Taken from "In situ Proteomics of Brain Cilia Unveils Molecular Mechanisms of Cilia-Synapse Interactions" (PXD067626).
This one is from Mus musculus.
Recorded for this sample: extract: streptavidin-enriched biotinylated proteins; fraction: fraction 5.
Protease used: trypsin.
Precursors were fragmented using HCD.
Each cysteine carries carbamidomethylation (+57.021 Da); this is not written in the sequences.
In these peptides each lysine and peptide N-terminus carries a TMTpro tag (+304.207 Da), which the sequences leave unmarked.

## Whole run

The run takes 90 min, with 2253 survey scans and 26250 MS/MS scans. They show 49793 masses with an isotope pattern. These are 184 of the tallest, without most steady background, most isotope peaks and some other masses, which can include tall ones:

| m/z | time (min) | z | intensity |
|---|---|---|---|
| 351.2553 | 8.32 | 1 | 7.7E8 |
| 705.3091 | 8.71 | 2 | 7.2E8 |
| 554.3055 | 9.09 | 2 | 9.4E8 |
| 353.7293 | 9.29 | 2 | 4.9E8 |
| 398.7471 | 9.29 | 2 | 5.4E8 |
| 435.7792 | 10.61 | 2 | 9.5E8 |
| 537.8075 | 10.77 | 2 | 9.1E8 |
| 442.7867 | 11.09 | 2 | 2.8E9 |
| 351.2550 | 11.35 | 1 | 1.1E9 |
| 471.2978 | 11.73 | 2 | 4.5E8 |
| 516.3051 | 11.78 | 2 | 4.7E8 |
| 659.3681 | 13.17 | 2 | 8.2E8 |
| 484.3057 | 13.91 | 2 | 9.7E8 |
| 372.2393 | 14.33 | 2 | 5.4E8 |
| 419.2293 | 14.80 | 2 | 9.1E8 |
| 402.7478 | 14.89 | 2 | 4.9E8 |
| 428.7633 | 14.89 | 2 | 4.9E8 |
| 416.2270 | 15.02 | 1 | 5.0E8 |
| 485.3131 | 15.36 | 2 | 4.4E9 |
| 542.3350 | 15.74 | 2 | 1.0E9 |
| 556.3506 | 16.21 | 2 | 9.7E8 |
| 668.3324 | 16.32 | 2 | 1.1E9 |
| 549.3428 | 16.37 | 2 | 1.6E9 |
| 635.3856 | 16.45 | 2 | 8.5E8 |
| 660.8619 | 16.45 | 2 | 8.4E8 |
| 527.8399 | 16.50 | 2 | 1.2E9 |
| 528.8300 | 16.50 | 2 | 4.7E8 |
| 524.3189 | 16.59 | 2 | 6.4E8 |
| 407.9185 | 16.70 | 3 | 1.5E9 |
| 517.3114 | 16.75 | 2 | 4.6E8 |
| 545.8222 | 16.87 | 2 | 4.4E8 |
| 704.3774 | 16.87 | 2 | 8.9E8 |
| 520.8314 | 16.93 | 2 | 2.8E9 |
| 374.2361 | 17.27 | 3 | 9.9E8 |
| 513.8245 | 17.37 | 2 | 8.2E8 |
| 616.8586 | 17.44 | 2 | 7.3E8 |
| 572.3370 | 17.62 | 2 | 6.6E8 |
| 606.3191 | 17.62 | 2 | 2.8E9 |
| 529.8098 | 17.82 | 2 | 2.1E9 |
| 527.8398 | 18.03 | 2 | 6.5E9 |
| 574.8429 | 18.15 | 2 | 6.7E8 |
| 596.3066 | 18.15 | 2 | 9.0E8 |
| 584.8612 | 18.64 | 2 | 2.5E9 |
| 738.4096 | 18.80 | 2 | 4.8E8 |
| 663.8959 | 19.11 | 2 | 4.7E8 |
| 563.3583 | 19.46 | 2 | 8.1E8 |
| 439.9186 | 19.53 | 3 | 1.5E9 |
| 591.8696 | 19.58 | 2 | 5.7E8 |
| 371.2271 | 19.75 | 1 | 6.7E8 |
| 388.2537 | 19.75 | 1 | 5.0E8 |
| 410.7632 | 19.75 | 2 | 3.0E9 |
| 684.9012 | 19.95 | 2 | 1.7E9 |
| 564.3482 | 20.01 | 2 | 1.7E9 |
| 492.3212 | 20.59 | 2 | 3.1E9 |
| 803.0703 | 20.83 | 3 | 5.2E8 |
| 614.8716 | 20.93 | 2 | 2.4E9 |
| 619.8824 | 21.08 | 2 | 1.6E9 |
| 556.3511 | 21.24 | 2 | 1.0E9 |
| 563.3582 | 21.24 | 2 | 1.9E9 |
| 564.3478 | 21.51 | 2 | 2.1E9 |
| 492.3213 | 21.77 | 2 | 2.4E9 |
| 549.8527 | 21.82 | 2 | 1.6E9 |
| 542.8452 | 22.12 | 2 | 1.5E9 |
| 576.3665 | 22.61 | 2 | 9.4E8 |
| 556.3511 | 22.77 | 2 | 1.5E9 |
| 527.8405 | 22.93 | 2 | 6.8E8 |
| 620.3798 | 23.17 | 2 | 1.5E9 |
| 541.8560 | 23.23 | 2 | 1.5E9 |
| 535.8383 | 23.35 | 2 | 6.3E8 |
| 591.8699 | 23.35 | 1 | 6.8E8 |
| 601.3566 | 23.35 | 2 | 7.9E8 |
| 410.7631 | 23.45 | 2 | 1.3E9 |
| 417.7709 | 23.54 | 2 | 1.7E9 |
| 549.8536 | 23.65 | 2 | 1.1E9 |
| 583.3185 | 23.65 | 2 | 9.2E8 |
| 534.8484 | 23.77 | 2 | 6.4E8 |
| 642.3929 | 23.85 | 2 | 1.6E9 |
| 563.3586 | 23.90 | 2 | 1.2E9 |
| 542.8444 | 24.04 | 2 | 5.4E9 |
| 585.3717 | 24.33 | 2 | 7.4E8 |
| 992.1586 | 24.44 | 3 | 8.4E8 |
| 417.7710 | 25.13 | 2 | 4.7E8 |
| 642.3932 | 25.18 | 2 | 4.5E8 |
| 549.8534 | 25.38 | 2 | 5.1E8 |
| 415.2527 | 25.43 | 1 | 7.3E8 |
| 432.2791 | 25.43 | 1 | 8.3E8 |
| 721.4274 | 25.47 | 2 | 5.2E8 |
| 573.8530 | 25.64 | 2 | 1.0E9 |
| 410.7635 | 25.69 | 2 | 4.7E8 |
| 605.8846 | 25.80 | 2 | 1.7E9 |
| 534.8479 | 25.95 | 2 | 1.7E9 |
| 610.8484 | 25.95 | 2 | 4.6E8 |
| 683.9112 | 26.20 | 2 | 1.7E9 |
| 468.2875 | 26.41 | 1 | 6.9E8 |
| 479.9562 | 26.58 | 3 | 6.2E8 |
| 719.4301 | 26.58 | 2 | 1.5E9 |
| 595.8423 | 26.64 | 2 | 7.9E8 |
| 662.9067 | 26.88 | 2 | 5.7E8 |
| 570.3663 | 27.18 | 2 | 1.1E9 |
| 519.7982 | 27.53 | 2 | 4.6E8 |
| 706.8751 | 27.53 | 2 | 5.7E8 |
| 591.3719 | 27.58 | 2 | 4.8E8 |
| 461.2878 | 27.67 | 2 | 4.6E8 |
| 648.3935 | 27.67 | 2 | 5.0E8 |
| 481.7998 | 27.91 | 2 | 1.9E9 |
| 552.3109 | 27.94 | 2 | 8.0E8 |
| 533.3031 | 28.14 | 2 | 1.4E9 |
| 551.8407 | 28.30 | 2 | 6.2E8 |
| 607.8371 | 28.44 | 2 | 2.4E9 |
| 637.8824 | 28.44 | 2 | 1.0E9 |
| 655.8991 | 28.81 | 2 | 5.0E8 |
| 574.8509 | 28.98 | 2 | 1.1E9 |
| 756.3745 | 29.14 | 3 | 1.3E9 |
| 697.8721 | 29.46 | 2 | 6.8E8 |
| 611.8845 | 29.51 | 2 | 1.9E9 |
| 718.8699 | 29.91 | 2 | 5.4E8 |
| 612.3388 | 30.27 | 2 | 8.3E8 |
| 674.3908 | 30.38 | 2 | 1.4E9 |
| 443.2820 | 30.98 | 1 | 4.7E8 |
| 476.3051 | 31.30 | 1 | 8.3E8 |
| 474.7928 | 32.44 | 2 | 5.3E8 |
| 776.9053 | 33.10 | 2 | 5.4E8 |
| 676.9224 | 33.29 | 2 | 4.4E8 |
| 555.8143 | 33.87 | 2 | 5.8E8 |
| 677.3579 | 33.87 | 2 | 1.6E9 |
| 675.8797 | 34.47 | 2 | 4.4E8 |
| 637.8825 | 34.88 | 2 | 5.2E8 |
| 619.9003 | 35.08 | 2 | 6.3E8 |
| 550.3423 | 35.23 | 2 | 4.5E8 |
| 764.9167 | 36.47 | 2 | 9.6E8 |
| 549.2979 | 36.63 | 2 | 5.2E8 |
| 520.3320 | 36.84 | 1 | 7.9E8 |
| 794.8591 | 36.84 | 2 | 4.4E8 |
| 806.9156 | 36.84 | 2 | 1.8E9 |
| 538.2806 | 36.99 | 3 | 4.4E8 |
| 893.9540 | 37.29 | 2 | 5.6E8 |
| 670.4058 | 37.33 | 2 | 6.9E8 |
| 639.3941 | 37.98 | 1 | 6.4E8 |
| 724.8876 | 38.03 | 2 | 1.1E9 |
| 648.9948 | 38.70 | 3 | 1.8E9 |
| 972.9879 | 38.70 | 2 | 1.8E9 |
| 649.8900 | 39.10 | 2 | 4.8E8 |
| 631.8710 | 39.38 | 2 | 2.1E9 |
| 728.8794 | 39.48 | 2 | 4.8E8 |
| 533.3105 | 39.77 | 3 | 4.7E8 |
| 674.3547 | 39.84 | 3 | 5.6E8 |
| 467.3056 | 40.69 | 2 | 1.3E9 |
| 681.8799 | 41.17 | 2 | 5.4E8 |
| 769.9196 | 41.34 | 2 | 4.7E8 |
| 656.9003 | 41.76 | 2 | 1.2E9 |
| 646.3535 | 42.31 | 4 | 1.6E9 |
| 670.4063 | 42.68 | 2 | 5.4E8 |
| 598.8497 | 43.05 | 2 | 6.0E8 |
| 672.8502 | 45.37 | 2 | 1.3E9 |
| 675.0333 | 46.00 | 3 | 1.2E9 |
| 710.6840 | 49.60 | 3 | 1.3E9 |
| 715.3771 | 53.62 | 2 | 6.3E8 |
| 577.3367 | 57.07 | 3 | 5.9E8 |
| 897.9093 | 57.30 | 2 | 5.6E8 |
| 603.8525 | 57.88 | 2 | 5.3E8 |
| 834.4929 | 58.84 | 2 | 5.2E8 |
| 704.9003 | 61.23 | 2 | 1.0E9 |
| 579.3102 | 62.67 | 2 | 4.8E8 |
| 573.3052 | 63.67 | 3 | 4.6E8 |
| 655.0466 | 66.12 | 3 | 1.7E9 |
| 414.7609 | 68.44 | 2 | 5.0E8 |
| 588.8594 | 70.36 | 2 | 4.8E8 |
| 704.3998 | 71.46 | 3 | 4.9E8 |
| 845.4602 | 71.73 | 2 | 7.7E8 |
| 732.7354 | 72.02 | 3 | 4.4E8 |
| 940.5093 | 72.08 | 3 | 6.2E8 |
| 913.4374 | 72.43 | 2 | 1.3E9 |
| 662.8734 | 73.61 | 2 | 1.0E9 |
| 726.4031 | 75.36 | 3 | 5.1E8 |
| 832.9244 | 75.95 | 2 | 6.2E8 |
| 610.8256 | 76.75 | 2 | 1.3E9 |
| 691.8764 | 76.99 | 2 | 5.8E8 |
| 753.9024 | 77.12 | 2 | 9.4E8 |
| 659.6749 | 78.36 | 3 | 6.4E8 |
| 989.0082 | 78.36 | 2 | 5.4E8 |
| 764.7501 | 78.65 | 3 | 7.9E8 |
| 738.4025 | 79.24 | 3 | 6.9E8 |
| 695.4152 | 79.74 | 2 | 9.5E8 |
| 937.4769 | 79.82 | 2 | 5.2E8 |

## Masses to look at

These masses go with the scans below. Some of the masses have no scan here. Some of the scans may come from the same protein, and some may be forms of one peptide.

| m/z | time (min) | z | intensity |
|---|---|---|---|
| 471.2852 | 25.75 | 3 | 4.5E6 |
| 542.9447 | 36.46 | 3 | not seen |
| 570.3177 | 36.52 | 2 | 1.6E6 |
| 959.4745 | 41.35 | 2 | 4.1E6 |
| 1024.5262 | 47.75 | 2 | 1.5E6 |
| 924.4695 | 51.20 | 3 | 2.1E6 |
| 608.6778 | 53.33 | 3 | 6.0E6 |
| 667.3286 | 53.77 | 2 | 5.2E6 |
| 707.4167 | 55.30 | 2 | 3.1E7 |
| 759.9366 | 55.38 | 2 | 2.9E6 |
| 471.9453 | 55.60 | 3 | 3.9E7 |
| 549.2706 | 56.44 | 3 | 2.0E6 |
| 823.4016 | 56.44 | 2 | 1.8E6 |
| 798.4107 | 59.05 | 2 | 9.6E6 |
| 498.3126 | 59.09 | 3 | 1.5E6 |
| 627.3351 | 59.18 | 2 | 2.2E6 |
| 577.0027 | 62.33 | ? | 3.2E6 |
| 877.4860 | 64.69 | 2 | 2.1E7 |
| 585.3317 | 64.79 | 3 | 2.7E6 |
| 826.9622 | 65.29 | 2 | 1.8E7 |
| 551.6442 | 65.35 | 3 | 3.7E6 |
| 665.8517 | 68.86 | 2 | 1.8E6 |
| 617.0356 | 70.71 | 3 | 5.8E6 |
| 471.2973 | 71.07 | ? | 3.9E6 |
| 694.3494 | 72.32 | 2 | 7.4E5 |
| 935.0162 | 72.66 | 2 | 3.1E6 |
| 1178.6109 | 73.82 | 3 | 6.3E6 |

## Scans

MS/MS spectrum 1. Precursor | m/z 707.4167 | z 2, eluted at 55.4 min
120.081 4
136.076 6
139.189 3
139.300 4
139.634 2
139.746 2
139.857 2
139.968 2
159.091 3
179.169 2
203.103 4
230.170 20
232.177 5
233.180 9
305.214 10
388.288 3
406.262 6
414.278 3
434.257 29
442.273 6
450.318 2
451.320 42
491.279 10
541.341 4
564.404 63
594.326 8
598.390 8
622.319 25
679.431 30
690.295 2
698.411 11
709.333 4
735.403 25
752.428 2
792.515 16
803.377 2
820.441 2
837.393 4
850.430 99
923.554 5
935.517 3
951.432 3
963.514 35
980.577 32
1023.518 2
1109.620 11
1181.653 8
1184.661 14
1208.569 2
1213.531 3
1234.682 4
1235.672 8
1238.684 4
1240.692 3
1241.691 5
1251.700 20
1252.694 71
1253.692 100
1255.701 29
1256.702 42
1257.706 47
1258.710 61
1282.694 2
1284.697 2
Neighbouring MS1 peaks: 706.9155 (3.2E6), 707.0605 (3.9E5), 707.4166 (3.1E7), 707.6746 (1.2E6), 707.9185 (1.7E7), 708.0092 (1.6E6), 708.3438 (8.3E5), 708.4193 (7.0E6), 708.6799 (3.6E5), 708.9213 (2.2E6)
Peaks accounted for: y1 = 451.320, y2 = 564.404, y3 = 679.431, y4 = 792.515, y5 = 923.554, y6 = 980.577, b1 = 434.257, b2 = 491.279, b3 = 622.319, b4 = 735.403, b5 = 850.430, b6 = 963.514, a1 = 406.262, a3 = 594.326, a6 = 935.517, precursor-H2O++ = 698.411, whole tag = 305.214
Candidate: EGMIDIK
Estimated confidence: 0.99

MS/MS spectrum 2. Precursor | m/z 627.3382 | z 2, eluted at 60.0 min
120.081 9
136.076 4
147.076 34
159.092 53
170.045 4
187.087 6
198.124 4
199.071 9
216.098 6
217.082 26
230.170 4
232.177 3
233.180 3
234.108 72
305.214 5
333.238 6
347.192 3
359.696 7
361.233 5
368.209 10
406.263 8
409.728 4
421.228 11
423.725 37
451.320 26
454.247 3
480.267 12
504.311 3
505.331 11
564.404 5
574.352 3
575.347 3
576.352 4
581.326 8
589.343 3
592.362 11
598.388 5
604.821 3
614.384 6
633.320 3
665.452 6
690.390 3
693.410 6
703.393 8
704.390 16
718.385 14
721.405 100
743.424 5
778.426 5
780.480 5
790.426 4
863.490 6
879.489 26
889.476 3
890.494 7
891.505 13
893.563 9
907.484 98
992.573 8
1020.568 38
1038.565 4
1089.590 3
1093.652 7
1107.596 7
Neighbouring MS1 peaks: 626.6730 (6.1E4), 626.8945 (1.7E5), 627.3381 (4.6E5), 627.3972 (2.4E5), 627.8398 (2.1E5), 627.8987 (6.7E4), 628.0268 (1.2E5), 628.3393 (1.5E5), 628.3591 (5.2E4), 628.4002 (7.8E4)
Peaks accounted for: y1 = 147.076, y2 = 234.108, y3 = 347.192, b1 = 406.263, b2 = 505.331, b3 = 592.362, b4 = 721.405, b5 = 907.484, b6 = 1020.568, b7 = 1107.596, y2-H2O = 216.098, y2-NH3 = 217.082, b3-H2O = 574.352, b4-H2O = 703.393, b5-H2O = 889.476, b7-H2O = 1089.590, a4 = 693.410, a5 = 879.489, a6 = 992.573, immonium W = 159.092, whole tag = 305.214
Candidate: TVSEWISQ
Estimated confidence: 0.99

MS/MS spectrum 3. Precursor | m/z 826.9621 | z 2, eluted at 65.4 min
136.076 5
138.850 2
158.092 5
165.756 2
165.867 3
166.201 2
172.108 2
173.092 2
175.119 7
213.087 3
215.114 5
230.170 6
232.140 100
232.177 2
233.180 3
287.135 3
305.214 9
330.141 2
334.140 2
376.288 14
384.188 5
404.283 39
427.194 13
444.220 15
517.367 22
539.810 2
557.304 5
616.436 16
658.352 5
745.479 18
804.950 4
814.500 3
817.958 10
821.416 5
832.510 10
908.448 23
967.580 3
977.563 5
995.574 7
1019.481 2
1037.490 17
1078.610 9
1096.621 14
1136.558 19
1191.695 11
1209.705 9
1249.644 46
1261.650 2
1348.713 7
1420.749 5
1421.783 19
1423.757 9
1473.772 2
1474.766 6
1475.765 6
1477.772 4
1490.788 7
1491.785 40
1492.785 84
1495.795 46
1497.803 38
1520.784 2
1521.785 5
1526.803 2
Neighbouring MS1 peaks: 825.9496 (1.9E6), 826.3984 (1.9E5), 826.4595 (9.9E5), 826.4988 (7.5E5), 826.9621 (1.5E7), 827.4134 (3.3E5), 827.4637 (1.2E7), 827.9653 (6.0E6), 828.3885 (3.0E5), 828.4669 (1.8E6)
Peaks accounted for: y1 = 175.119, y2 = 232.140, y4 = 444.220, y5 = 557.304, y6 = 658.352, y7 = 821.416, y8 = 908.448, y9 = 1037.490, y10 = 1136.558, y11 = 1249.644, b1 = 404.283, b2 = 517.367, b3 = 616.436, b4 = 745.479, b5 = 832.510, b6 = 995.574, b7 = 1096.621, b8 = 1209.705, b10 = 1421.783, y1-NH3 = 158.092, y2-NH3 = 215.114, y3-NH3 = 330.141, y4-NH3 = 427.194, y9-H2O = 1019.481, b5-H2O = 814.500, b6-H2O = 977.563, b7-H2O = 1078.610, b8-H2O = 1191.695, a1 = 376.288, a6 = 967.580, precursor-H2O++ = 817.958, internal PD = 213.087, immonium Y = 136.076, whole tag = 305.214
Candidate: VLVESYTLPDGR
Estimated confidence: 0.99

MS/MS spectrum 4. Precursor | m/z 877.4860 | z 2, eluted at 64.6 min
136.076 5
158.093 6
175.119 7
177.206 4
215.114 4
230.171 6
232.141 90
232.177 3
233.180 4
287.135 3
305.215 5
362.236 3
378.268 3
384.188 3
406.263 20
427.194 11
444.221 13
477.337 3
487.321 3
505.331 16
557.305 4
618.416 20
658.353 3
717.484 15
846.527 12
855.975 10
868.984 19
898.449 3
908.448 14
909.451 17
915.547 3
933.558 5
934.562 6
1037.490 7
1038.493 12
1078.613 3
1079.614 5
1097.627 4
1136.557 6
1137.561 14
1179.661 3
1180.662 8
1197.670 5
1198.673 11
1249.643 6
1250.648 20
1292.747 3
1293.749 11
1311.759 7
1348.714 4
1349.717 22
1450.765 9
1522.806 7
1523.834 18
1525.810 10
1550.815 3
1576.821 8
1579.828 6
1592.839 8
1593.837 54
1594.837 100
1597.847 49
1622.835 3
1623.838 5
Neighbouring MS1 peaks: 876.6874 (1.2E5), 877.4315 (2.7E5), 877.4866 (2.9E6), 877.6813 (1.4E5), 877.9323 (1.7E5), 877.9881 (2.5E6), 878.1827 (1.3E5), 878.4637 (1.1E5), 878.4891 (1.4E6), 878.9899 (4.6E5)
Compared with scan 3, this peptide measures about 101.05 Da heavier. The peaks in common include that scan's y2, y4, y5, y6, y8, y9, y10 and y11. Moved by the same mass: scan 3's b1 to 505.331 (b2 here), b2 to 618.416 (b3 here), b3 to 717.484 (b4 here), b4 to 846.527 (b5 here), b5 to 933.558 (b6 here).
Peaks accounted for: y1 = 175.119, y2 = 232.141, y4 = 444.221, y5 = 557.305, y6 = 658.353, y8 = 908.448, y9 = 1037.490, y10 = 1136.557, y11 = 1249.643, y12 = 1348.714, b1 = 406.263, b2 = 505.331, b3 = 618.416, b4 = 717.484, b5 = 846.527, b6 = 933.558, b8 = 1197.670, y1-NH3 = 158.093, y2-NH3 = 215.114, y4-NH3 = 427.194, b2-H2O = 487.321, b6-H2O = 915.547, b7-H2O = 1078.613, b8-H2O = 1179.661, b9-H2O = 1292.747, a1 = 378.268, a2 = 477.337, immonium Y = 136.076, whole tag = 305.215, b6 isotope = 934.562
Candidate: TVLVESYTLPDGR
Estimated confidence: 0.99

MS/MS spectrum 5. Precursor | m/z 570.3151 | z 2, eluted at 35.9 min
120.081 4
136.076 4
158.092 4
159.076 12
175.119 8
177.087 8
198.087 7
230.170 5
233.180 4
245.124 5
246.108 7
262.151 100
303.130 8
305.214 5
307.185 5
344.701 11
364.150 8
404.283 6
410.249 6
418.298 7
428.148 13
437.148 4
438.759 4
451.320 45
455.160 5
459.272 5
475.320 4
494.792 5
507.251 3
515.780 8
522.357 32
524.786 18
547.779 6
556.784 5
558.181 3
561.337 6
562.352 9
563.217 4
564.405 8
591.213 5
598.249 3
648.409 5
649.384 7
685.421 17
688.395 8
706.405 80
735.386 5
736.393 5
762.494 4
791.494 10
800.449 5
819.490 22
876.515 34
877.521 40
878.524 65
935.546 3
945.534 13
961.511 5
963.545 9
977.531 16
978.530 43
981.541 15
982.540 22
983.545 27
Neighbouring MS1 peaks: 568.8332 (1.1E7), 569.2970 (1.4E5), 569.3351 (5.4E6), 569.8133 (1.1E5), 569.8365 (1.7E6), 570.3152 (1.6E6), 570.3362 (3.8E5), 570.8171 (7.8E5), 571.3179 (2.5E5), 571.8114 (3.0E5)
Peaks accounted for: y2 = 177.087, b1 = 418.298, b2 = 475.320, b3 = 562.352, b4 = 649.384, b5 = 706.405, b6 = 819.490, b7 = 876.515, b8 = 963.545, y2-H2O = 159.076, y3-H2O = 246.108, y4-H2O = 303.130, b5-H2O = 688.395, b8-H2O = 945.534, a6 = 791.494, a8 = 935.546, whole tag = 305.214
Candidate: LGSSGLGSAS
Estimated confidence: 0.99

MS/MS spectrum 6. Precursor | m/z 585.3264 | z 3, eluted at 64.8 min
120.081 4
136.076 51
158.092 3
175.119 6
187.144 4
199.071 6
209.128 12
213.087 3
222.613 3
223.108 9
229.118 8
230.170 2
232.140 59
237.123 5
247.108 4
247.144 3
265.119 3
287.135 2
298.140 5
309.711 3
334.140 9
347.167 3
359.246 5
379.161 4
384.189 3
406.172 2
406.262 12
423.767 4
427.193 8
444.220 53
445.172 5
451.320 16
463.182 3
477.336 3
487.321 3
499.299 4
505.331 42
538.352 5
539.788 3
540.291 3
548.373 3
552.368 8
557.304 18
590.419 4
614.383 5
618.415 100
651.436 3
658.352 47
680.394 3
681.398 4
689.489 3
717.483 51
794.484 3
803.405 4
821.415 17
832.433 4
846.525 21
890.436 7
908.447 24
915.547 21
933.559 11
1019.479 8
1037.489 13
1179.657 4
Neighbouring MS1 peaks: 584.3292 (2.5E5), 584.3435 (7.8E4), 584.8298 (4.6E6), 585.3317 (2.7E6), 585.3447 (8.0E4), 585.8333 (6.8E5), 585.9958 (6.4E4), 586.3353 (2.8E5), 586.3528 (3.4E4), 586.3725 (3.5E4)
Same neutral mass as scan 4, at another charge and at about the same time. Recurring here: scan 4's b6, y1, y2, y4, y5, y6, y8 and y9.
Peaks accounted for: y1 = 175.119, y2 = 232.140, y3 = 347.167, y4 = 444.220, y4++ = 222.613, y5 = 557.304, y6 = 658.352, y7 = 821.415, y8 = 908.447, y9 = 1037.489, b1 = 406.262, b2 = 505.331, b3 = 618.415, b4 = 717.483, b5 = 846.525, b6 = 933.559, y1-NH3 = 158.092, y4-NH3 = 427.193, y7-H2O = 803.405, y8-H2O = 890.436, y9-H2O = 1019.479, b2-H2O = 487.321, b6-H2O = 915.547, b8-H2O = 1179.657, a2 = 477.336, a3 = 590.419, a4 = 689.489, internal PD = 213.087, internal VE = 229.118, internal YT-CO = 237.123, internal YT-H2O = 247.108, internal YT = 265.119, immonium Y = 136.076
Candidate: TVLVESYTLPDGR
Estimated confidence: 0.99

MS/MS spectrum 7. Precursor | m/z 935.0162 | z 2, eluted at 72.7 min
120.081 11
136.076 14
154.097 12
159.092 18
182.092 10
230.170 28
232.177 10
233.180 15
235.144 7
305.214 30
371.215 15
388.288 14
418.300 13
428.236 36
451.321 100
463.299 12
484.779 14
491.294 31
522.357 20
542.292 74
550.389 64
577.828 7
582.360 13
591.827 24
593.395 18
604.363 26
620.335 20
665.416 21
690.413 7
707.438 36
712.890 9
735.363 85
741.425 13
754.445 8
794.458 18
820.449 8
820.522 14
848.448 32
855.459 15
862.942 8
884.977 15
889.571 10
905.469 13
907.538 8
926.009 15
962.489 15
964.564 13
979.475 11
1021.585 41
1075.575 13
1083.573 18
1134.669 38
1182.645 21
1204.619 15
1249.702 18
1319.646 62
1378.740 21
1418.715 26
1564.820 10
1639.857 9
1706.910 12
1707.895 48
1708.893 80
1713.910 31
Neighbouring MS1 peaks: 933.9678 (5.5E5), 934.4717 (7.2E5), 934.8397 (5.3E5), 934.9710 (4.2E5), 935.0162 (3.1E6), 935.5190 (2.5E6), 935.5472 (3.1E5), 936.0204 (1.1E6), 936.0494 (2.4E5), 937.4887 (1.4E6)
Peaks accounted for: y1 = 451.321, y2 = 550.389, y3 = 665.416, y4 = 794.458, y5 = 907.538, y6 = 964.564, y7 = 1021.585, y8 = 1134.669, y9 = 1249.702, y10 = 1378.740, b1 = 491.294, b2 = 620.335, b3 = 735.363, b4 = 848.448, b5 = 905.469, b6 = 962.489, b7 = 1075.575, b8 = 1204.619, b9 = 1319.646, b10 = 1418.715, a1 = 463.299, a4 = 820.449, precursor-H2O++ = 926.009, immonium W = 159.092, whole tag = 305.214
Candidate: WEDIGGLEDVK
Estimated confidence: 0.99

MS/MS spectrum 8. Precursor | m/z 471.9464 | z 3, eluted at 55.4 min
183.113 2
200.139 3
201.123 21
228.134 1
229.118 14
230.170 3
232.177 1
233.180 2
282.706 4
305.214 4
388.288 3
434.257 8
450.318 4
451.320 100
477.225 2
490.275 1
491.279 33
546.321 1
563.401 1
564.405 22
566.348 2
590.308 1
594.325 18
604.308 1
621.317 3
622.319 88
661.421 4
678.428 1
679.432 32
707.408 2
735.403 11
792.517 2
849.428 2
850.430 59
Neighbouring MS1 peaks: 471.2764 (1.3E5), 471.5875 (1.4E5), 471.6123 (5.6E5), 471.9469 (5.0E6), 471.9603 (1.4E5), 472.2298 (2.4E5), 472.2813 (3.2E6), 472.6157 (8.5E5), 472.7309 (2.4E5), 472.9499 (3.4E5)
Same neutral mass as scan 1, at another charge and at about the same time. The peaks in common include scan 1's b2, b3, b4, b5, y1, y2, y3 and y4.
Peaks accounted for: y1 = 451.320, y2 = 564.405, y2++ = 282.706, y3 = 679.432, y4 = 792.517, b1 = 434.257, b2 = 491.279, b3 = 622.319, b4 = 735.403, b5 = 850.430, y3-H2O = 661.421, b3-H2O = 604.308, a3 = 594.325, a4 = 707.408, internal ID-CO = 201.123, internal ID = 229.118, whole tag = 305.214
Candidate: EGMIDIK
Estimated confidence: 0.99

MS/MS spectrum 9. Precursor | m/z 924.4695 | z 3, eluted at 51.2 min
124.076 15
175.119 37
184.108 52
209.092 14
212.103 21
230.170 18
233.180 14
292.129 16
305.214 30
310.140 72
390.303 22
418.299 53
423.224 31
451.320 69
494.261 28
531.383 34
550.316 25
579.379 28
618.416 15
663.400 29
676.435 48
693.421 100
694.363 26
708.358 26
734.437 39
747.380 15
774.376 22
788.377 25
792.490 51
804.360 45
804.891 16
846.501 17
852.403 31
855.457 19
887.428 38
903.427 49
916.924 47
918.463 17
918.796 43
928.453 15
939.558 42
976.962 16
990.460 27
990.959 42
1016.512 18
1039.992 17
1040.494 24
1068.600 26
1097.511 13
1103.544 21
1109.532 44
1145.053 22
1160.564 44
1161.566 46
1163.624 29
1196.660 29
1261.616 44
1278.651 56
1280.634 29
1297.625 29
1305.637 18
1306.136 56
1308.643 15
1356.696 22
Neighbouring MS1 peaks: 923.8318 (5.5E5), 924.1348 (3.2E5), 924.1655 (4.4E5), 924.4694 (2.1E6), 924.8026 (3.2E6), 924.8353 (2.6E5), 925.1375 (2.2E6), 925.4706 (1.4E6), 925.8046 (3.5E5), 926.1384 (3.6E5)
Peaks accounted for: y1 = 451.320, y2 = 579.379, y3 = 693.421, y4 = 792.490, y5 = 939.558, y6 = 1068.600, y7 = 1196.660, y8 = 1356.696, y9++ = 747.380, y10++ = 804.891, b1 = 418.299, b2 = 531.383, b3 = 618.416, b5 = 846.501, b8 = 1163.624, b9 = 1278.651, b10++ = 708.358, b11++ = 788.377, b12++ = 852.403, b13++ = 916.924, b14++ = 990.460, b15++ = 1039.992, b9-NH3 = 1261.616, a1 = 390.303, precursor-H2O+++ = 918.463, precursor-NH3+++ = 918.796, whole tag = 305.214, b14++ isotope = 990.959, b15++ isotope = 1040.494
Candidate: ILSNNTTDDHCQEFVNQK
Estimated confidence: 0.99

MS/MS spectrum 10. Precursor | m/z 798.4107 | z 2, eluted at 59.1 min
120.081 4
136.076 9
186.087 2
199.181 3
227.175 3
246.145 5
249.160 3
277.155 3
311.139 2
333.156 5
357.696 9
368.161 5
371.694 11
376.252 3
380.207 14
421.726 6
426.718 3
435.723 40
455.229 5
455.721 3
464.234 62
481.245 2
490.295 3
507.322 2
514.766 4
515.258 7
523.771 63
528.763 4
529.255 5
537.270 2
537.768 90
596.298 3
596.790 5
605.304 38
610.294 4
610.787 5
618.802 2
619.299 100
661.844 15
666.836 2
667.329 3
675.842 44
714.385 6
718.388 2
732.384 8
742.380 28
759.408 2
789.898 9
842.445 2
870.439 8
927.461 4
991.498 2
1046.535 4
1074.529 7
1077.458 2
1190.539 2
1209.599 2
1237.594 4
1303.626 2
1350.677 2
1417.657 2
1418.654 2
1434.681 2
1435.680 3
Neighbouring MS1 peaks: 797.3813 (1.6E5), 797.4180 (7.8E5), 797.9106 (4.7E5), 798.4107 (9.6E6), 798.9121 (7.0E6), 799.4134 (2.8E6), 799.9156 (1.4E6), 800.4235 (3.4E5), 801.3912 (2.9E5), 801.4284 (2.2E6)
Peaks accounted for: y2 = 246.145, y8 = 991.498, y10++ = 610.787, b1 = 376.252, b2 = 490.295, b4 = 742.380, b5 = 870.439, b5++ = 435.723, b6 = 927.461, b6++ = 464.234, b7 = 1074.529, b7++ = 537.768, b8 = 1237.594, b8++ = 619.299, b9 = 1350.677, b9++ = 675.842, b10++ = 732.384, b5-H2O++ = 426.718, b6-H2O++ = 455.229, b6-NH3++ = 455.721, b7-H2O++ = 528.763, b7-NH3++ = 529.255, b8-H2O++ = 610.294, b9-H2O++ = 666.836, b9-NH3++ = 667.329, a4 = 714.385, a5 = 842.445, a7 = 1046.535, a8 = 1209.599, precursor-NH3++ = 789.898, internal QG = 186.087, internal LL-CO = 199.181, internal LL = 227.175, internal YL-CO = 249.160, internal YL = 277.155, internal FY = 311.139, internal QGF = 333.156, internal GFY = 368.161, internal GFYL = 481.245, immonium F = 120.081, immonium Y = 136.076
Candidate: ANDHQGFYLLN
Estimated confidence: 0.99

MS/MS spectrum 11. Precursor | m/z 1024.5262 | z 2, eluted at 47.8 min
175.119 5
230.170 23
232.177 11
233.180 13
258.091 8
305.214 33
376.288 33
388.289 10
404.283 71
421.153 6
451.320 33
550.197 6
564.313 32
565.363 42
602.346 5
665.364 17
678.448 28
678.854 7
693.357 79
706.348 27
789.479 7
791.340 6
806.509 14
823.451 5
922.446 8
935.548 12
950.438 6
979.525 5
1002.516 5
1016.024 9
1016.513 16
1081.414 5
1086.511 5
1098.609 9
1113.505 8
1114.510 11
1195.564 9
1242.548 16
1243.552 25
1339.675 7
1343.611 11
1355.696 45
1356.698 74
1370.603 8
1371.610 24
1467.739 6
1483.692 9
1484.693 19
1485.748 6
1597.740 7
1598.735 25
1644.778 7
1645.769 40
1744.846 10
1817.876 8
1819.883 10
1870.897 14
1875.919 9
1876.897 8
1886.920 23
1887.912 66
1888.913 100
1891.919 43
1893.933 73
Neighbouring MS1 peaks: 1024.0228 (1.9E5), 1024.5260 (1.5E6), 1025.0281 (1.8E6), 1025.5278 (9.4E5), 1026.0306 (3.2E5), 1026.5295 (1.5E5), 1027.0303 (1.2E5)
Peaks accounted for: y1 = 451.320, y2 = 565.363, y3 = 678.448, y4 = 806.509, y5 = 935.548, y6 = 1098.609, y8 = 1355.696, y10 = 1644.778, b1 = 404.283, b2 = 564.313, b3 = 693.357, b5 = 950.438, b6 = 1113.505, b7 = 1242.548, b8 = 1370.603, b9 = 1483.692, b10 = 1597.740, y4-NH3 = 789.479, a1 = 376.288, a3 = 665.364, a5 = 922.446, internal PCY = 421.153, internal EPCY = 550.197, internal PCYEQL = 791.340, whole tag = 305.214, y8 isotope = 1356.698
Candidate: VCEPCYEQLNK
Estimated confidence: 0.99

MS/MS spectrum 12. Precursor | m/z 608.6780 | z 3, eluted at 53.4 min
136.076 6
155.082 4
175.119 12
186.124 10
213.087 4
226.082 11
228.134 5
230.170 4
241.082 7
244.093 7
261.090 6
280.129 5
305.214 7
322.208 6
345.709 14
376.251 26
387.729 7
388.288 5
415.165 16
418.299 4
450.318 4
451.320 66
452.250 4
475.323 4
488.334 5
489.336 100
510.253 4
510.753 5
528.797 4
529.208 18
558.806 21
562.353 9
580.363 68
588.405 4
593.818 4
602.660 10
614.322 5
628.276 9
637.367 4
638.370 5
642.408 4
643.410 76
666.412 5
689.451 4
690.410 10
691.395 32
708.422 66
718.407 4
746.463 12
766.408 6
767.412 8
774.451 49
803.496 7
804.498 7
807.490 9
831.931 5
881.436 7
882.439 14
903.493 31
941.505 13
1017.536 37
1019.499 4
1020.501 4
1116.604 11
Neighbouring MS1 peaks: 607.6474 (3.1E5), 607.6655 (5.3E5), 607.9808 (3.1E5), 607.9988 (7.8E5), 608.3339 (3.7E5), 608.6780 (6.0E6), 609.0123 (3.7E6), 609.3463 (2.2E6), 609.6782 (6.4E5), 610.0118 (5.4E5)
Peaks accounted for: y1 = 451.320, y2 = 580.363, y3 = 708.422, y4 = 807.490, b1 = 376.251, b2 = 489.336, b4 = 643.410, b5 = 774.451, b6 = 903.493, b7 = 1017.536, b8 = 1116.604, y2-H2O = 562.353, y3-H2O = 690.410, y3-NH3 = 691.395, y3-H2O++ = 345.709, internal PG = 155.082, internal EN-H2O = 226.082, internal VQ = 228.134, internal EN = 244.093, internal ME = 261.090, internal PGME = 415.165, internal PGMEN = 529.208, internal PGMENV = 628.276, whole tag = 305.214
Candidate: ALPGMENVQEK
Estimated confidence: 0.99

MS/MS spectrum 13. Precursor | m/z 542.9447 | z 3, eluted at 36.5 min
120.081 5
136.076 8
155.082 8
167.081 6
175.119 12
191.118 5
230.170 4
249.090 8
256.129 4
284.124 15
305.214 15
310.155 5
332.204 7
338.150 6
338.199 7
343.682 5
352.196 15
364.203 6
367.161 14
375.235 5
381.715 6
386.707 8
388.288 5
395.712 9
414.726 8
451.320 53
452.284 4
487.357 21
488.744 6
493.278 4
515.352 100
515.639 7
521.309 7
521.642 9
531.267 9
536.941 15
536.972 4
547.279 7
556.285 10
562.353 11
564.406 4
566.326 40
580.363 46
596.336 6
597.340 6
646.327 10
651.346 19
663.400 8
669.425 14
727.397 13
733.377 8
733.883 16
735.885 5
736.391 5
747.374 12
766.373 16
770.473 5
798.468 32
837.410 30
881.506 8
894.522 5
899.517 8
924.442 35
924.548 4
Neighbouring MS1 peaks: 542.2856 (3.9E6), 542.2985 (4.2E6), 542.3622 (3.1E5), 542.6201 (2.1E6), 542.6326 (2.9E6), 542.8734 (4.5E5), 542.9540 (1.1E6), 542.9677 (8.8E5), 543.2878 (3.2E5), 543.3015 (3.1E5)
Peaks accounted for: y1 = 175.119, y3 = 375.235, y5 = 651.346, y6 = 766.373, y7 = 837.410, y8 = 924.442, b1 = 452.284, b2 = 566.326, b3++ = 352.196, b4++ = 395.712, b6++ = 488.744, b3-NH3++ = 343.682, b4-H2O++ = 386.707, precursor-H2O+++ = 536.941, immonium F = 120.081, whole tag = 305.214
Candidate: FNHSADFETVR
Estimated confidence: 0.99

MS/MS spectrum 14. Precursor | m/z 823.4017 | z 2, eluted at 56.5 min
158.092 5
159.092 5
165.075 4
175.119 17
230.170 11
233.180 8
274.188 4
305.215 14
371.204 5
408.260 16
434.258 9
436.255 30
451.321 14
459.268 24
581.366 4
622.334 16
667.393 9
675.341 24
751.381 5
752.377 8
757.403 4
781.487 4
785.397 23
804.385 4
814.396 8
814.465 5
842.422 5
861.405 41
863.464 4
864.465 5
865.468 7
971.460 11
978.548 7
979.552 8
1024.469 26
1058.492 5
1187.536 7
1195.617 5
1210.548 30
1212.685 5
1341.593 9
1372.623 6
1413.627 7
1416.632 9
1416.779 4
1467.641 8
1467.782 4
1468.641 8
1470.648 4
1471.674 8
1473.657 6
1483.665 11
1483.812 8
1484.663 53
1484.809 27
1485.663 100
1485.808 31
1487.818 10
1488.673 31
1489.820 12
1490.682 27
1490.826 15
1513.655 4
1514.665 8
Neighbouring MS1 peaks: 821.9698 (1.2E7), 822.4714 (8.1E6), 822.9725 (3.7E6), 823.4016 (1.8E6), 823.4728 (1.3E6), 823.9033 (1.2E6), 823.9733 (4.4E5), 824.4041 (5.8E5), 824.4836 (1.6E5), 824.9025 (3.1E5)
Peaks accounted for: y1 = 175.119, y2 = 274.188, y4 = 459.268, y6 = 675.341, y7 = 804.385, y8 = 861.405, y10 = 1210.548, b1 = 436.255, b3 = 785.397, b4 = 842.422, b5 = 971.460, b6 = 1058.492, b7 = 1187.536, b9 = 1372.623, b10 = 1471.674, y1-NH3 = 158.092, y3-NH3 = 371.204, a1 = 408.260, a3 = 757.403, precursor-H2O++ = 814.396, immonium W = 159.092, whole tag = 305.215
Candidate: MW[Oxidation]FGESEANVR
Estimated confidence: 0.99

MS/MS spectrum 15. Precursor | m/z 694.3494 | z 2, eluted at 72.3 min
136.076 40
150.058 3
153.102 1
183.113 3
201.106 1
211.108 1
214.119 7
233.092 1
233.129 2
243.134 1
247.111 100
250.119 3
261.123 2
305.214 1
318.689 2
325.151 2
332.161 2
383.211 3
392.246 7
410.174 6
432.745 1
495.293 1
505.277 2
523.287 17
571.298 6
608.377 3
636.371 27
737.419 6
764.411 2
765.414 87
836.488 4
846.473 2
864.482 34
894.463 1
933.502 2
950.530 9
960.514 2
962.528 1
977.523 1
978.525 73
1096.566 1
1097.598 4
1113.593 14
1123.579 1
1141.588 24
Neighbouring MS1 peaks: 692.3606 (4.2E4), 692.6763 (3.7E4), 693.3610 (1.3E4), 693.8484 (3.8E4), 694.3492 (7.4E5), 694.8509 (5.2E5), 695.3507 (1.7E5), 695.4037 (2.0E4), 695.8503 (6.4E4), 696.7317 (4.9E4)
Peaks accounted for: y1 = 150.058, y2 = 247.111, y3 = 410.174, b1 = 392.246, b2 = 523.287, b3 = 636.371, b4 = 765.414, b5 = 864.482, b6 = 978.525, b7 = 1141.588, b2-H2O = 505.277, b5-H2O = 846.473, b6-H2O = 960.514, b7-H2O = 1123.579, a2 = 495.293, a3 = 608.377, a4 = 737.419, a5 = 836.488, a6 = 950.530, a7 = 1113.593, internal VN = 214.119, internal YP-CO = 233.129, internal LE = 243.134, internal YP = 261.123, immonium Y = 136.076, whole tag = 305.214
Candidate: SMLEVNYPM
Estimated confidence: 0.99

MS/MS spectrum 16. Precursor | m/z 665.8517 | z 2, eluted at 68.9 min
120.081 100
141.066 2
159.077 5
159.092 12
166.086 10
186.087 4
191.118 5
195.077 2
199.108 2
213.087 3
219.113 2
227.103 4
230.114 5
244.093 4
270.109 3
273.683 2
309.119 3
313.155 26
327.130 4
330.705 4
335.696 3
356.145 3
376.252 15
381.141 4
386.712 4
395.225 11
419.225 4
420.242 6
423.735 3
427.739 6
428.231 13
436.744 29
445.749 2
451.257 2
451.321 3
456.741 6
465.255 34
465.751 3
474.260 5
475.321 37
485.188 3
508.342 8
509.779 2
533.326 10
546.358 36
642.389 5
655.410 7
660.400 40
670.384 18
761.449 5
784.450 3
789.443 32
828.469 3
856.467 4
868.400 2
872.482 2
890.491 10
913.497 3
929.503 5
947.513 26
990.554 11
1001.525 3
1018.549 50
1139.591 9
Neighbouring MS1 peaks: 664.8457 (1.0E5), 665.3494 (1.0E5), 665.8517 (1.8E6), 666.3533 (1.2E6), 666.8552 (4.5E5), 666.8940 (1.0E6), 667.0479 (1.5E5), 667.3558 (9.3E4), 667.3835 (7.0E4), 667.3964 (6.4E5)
Peaks accounted for: y1 = 166.086, y2 = 313.155, b1 = 376.252, b2 = 475.321, b3 = 546.358, b4 = 660.400, b5 = 789.443, b6 = 890.491, b7 = 947.513, b8 = 1018.549, b4-H2O = 642.389, b6-H2O = 872.482, b7-H2O = 929.503, b8-NH3 = 1001.525, a5 = 761.449, a8 = 990.554, internal TG-H2O = 141.066, internal TG = 159.077, internal AN = 186.087, internal AF-CO = 191.118, internal AF = 219.113, internal TGA = 230.114, internal NE = 244.093, immonium F = 120.081
Candidate: AVANETGAFF
Estimated confidence: 0.99

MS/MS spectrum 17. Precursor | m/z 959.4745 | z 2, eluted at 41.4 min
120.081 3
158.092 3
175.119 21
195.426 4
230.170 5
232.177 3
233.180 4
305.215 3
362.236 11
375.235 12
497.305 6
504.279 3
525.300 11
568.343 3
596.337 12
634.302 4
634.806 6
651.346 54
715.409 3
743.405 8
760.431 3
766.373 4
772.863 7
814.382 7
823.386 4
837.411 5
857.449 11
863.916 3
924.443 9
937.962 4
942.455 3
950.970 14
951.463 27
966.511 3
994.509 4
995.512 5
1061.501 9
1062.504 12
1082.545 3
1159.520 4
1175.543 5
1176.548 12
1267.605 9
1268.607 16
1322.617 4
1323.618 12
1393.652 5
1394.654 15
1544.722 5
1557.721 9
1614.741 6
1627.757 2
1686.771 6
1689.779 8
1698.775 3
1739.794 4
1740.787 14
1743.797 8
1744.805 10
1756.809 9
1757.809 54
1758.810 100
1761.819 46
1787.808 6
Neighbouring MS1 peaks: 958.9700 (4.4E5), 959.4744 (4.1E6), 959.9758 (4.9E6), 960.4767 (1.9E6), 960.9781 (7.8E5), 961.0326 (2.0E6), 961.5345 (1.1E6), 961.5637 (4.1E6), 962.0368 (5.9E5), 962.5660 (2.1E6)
Compared with scan 13, the neutral mass is about 291.12 Da heavier. Recurring here: that scan's y1, y3, y5, y6, y7 and y8. Moved by the same mass, divided by the ion's charge: scan 13's b1 to 743.405 (b4 here), b2 to 857.449 (b5 here), b6++ to 634.302 (b9++ here).
Peaks accounted for: y1 = 175.119, y3 = 375.235, y4 = 504.279, y5 = 651.346, y6 = 766.373, y7 = 837.411, y8 = 924.443, y9 = 1061.501, y10 = 1175.543, y11 = 1322.617, y12 = 1393.652, b1 = 362.236, b2 = 525.300, b3 = 596.337, b4 = 743.405, b5 = 857.449, b6 = 994.509, b9 = 1267.605, b9++ = 634.302, y1-NH3 = 158.092, a2 = 497.305, a3 = 568.343, a4 = 715.409, a6 = 966.511, precursor-NH3++ = 950.970, immonium F = 120.081, whole tag = 305.215
Candidate: GYAFNHSADFETVR
Estimated confidence: 0.99

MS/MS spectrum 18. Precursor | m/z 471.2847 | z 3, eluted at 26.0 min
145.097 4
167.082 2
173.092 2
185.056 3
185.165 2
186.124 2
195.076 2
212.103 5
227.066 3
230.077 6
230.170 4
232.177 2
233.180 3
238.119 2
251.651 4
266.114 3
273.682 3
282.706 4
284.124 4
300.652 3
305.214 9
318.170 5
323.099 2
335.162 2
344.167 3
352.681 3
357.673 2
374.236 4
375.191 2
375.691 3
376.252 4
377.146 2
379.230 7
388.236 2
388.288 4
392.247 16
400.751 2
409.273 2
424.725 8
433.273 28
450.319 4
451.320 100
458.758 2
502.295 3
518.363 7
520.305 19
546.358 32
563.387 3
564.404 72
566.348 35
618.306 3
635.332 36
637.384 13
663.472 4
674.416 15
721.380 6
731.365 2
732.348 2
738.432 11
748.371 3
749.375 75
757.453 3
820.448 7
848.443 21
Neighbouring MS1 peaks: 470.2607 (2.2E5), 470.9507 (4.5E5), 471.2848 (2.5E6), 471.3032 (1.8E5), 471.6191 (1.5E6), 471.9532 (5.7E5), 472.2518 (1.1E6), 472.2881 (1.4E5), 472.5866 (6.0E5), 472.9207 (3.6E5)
Peaks accounted for: y1 = 451.320, y2 = 564.404, y2++ = 282.706, y3 = 663.472, b1 = 392.247, b2 = 520.305, b3 = 635.332, b4 = 749.375, b5 = 848.443, b2-H2O = 502.295, b3-NH3 = 618.306, b4-H2O = 731.365, b4-NH3 = 732.348, a4 = 721.380, a5 = 820.448, internal DN = 230.077, whole tag = 305.214
Candidate: SQDNVIK
Estimated confidence: 0.98

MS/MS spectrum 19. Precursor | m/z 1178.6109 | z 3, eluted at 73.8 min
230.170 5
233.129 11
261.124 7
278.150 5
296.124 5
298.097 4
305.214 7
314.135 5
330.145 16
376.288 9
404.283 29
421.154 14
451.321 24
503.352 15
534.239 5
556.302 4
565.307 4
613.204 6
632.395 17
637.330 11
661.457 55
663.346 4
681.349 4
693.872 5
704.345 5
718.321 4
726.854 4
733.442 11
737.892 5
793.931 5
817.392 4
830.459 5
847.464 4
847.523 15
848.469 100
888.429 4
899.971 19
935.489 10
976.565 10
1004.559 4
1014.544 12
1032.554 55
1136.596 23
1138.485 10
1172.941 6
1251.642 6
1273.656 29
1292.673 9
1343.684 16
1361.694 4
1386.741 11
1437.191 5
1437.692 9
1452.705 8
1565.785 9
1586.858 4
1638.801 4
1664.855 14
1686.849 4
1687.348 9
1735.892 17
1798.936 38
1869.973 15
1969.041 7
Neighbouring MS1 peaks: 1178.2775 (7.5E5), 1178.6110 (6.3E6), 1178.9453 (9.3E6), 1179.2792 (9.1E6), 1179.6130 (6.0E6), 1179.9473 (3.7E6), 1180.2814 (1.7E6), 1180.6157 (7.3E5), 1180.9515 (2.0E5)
Peaks accounted for: y1 = 451.321, y3 = 661.457, y5 = 847.523, y6 = 976.565, y7 = 1136.596, y8 = 1273.656, y8++ = 637.330, y9 = 1386.741, y9++ = 693.872, y11 = 1586.858, y11++ = 793.931, y13 = 1798.936, y13++ = 899.971, y14 = 1869.973, y14++ = 935.489, y15 = 1969.041, y19++ = 1251.642, y21++ = 1343.684, b1 = 404.283, b2 = 503.352, b3 = 632.395, b4 = 733.442, b5 = 848.469, b7 = 1032.554, b9 = 1292.673, b10 = 1452.705, b11 = 1565.785, b12 = 1664.855, b13 = 1735.892, b23++ = 1437.191, b5-H2O = 830.459, b7-H2O = 1014.544, a1 = 376.288, a7 = 1004.559, precursor-NH3+++ = 1172.941, internal PY-CO = 233.129, internal PY = 261.124, internal TDP-H2O = 296.124, internal HC = 298.097, internal TDP = 314.135, internal PYC = 421.154, internal PYCI = 534.239, internal PDTVIH = 663.346, internal PYCIVA = 704.345, internal PSPYCI = 718.321, whole tag = 305.214, b23++ isotope = 1437.692
Candidate: VVETDPSPYCIVAPDTVIHCEGEPIK
Estimated confidence: 0.99

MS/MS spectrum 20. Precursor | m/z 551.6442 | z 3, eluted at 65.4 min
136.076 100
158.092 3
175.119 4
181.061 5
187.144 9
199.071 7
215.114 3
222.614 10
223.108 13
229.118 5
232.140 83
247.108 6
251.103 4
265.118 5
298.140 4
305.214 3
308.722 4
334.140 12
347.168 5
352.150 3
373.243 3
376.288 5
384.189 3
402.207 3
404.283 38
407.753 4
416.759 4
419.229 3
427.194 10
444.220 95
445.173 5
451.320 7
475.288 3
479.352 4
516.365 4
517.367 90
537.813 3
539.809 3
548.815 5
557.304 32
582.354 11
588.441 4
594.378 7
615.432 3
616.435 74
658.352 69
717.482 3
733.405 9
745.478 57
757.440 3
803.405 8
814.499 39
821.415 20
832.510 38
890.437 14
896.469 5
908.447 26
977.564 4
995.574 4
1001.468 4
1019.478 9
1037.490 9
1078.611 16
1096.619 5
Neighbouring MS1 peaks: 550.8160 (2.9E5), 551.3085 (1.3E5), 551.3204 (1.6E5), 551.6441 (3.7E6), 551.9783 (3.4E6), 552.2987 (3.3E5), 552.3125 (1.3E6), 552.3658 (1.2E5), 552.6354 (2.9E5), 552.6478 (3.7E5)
The same neutral mass as scan 3, at another charge and at about the same time. Shared peaks include that scan's y1, y2, y4, y5, y6, y7, y8 and y9.
Peaks accounted for: y1 = 175.119, y2 = 232.140, y3 = 347.168, y4 = 444.220, y4++ = 222.614, y5 = 557.304, y6 = 658.352, y7 = 821.415, y8 = 908.447, y9 = 1037.490, b1 = 404.283, b2 = 517.367, b3 = 616.435, b4 = 745.478, b5 = 832.510, b6 = 995.574, b7 = 1096.619, y1-NH3 = 158.092, y2-NH3 = 215.114, y4-NH3 = 427.194, y7-H2O = 803.405, y7-H2O++ = 402.207, y8-H2O = 890.437, y9-H2O = 1019.478, b5-H2O = 814.499, b6-H2O = 977.564, b7-H2O = 1078.611, a1 = 376.288, a3 = 588.441, a4 = 717.482, internal SY-CO = 223.108, internal VE = 229.118, internal YT-H2O = 247.108, internal SY = 251.103, internal YT = 265.118, internal SYT-H2O = 334.140, internal SYT = 352.150, immonium Y = 136.076, whole tag = 305.214
Candidate: VLVESYTLPDGR
Estimated confidence: 0.99

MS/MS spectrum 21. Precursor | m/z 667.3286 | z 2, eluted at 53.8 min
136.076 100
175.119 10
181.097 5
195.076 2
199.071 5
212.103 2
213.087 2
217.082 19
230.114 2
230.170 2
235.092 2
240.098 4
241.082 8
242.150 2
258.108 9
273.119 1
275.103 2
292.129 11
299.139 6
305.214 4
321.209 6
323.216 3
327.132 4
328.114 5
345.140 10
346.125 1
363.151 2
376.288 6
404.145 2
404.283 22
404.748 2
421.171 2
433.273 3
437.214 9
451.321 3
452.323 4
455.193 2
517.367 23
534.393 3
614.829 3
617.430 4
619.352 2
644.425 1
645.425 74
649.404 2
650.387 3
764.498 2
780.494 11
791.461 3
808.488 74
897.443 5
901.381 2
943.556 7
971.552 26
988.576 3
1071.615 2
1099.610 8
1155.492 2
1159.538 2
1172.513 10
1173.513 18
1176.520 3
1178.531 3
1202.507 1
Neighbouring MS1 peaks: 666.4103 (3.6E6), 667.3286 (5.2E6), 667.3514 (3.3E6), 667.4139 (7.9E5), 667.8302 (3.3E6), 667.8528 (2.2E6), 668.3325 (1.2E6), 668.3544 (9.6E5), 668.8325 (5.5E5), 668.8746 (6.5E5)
Peaks accounted for: y1 = 175.119, y3 = 437.214, y6 = 901.381, b1 = 433.273, b2 = 619.352, b4 = 897.443, b6 = 1159.538, y2-NH3 = 273.119, immonium Y = 136.076, whole tag = 305.214
Candidate: QWYDFDR
Estimated confidence: 0.85

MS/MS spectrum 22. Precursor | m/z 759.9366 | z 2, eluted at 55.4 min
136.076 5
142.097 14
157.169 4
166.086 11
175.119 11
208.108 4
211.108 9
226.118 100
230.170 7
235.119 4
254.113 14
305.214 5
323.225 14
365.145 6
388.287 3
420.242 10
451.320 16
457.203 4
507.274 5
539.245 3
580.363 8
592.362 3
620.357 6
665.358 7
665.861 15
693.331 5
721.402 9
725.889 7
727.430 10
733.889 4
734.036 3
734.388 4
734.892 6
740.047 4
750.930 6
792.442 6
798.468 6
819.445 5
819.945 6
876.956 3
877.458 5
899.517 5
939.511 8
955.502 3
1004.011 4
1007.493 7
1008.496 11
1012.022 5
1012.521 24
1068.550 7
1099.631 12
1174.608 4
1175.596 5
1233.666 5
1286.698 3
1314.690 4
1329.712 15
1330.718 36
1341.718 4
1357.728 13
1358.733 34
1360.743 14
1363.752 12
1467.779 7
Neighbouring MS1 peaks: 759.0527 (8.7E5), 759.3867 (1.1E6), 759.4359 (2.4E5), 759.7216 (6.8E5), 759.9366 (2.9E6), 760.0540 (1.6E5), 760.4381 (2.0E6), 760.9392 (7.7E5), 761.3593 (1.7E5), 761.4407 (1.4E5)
Peaks accounted for: y1 = 451.320, y2 = 580.363, y3 = 727.430, y4 = 798.468, y5 = 899.517, y7 = 1099.631, b1 = 420.242, b2 = 507.274, b3 = 620.357, b4 = 721.402, b5 = 792.442, b6 = 939.511, b7 = 1068.550, a3 = 592.362, precursor-H2O++ = 750.930, whole tag = 305.214
Candidate: DSLTAFEK
Estimated confidence: 0.99

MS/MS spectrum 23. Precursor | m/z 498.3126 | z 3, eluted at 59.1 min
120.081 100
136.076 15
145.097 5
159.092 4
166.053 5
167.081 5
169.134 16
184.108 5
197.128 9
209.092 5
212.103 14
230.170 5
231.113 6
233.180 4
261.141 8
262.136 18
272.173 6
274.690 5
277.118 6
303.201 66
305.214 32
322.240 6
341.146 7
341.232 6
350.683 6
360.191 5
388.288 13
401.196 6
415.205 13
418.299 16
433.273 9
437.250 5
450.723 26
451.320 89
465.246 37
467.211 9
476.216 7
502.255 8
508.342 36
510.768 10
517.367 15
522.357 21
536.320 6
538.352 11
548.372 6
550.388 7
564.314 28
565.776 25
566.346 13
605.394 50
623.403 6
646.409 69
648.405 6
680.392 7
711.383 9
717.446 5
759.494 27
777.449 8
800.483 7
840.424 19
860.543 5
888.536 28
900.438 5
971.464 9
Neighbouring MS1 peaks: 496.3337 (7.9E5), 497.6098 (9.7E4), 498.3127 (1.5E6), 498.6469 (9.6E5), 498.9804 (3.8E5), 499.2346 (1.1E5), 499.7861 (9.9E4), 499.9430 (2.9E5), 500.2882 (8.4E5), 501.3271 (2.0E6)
Peaks accounted for: y1 = 451.320, y2 = 508.342, y3 = 605.394, y3++ = 303.201, b1 = 418.299, b2 = 517.367, b3 = 646.409, b4 = 759.494, b5 = 888.536, a5 = 860.543, whole tag = 305.214
Candidate: LVEIEPGK
Estimated confidence: 0.99

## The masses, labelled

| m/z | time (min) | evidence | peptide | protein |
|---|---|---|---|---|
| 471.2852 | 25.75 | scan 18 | SQDNVIK | Cse1l |
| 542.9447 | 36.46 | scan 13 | FNHSADFETVR | Actr2 |
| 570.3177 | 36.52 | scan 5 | LGSSGLGSAS | Huwe1 |
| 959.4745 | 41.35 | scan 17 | GYAFNHSADFETVR | Actr2 |
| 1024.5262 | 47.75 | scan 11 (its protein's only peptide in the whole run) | VCEPCYEQLNK | Hgs (rests on one peptide) |
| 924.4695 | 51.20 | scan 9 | ILSNNTTDDHCQEFVNQK | Huwe1 |
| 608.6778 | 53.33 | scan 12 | ALPGMENVQEK | Rab6b |
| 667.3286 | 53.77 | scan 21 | QWYDFDR | Hectd1 |
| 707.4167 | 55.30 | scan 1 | EGMIDIK | Rab6b |
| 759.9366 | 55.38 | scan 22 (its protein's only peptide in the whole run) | DSLTAFEK | Map9 (rests on one peptide) |
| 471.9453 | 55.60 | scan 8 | EGMIDIK | Rab6b |
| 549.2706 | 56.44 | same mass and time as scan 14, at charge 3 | MW[Oxidation]FGESEANVR | Vcp |
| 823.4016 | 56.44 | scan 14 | MW[Oxidation]FGESEANVR | Vcp |
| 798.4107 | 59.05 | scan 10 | ANDHQGFYLLN | Cse1l |
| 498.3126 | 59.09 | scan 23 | LVEIEPGK | Rab39b |
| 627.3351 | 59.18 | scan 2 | TVSEWISQ | Huwe1 |
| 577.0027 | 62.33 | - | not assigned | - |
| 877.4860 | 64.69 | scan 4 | TVLVESYTLPDGR | Actr2 |
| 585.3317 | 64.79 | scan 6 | TVLVESYTLPDGR | Actr2 |
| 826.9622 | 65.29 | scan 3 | VLVESYTLPDGR | Actr2 |
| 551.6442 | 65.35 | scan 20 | VLVESYTLPDGR | Actr2 |
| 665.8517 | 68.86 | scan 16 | AVANETGAFF | Vcp |
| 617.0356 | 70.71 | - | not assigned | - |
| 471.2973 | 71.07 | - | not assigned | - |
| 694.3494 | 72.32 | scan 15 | SMLEVNYPM | Actr2 |
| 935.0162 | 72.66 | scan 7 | WEDIGGLEDVK | Vcp |
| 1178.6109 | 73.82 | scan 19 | VVETDPSPYCIVAPDTVIHCEGEPIK | Vcp |

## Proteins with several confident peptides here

- Scans 1, 8 and 12: 2 peptides of Ras-related protein Rab-6B (Rab6b, P61294). These scans cover residues 173-183 and 186-192 of its 208 residues.
- Scans 2, 5 and 9: 3 peptides of E3 ubiquitin-protein ligase HUWE1 (Huwe1, Q7TMY8). These scans cover residues 780-797, 1509-1516 and 3751-3760 of its 4377 residues.
- Scans 3, 4, 6, 13, 15, 17 and 20: 5 peptides of Actin-related protein 2 (Actr2, P61161). These scans cover residues 66-74, 201-214 and 238-250 of its 394 residues.
- Scans 7, 14, 16 and 19: 4 peptides of Transitional endoplasmic reticulum ATPase (Vcp, Q01853). These scans cover residues 165-190, 257-266, 476-486 and 550-560 of its 806 residues.
- Scans 10 and 18: 2 peptides of Exportin-2 (Cse1l, Q9ERK4). These scans cover residues 53-59 and 742-752 of its 971 residues.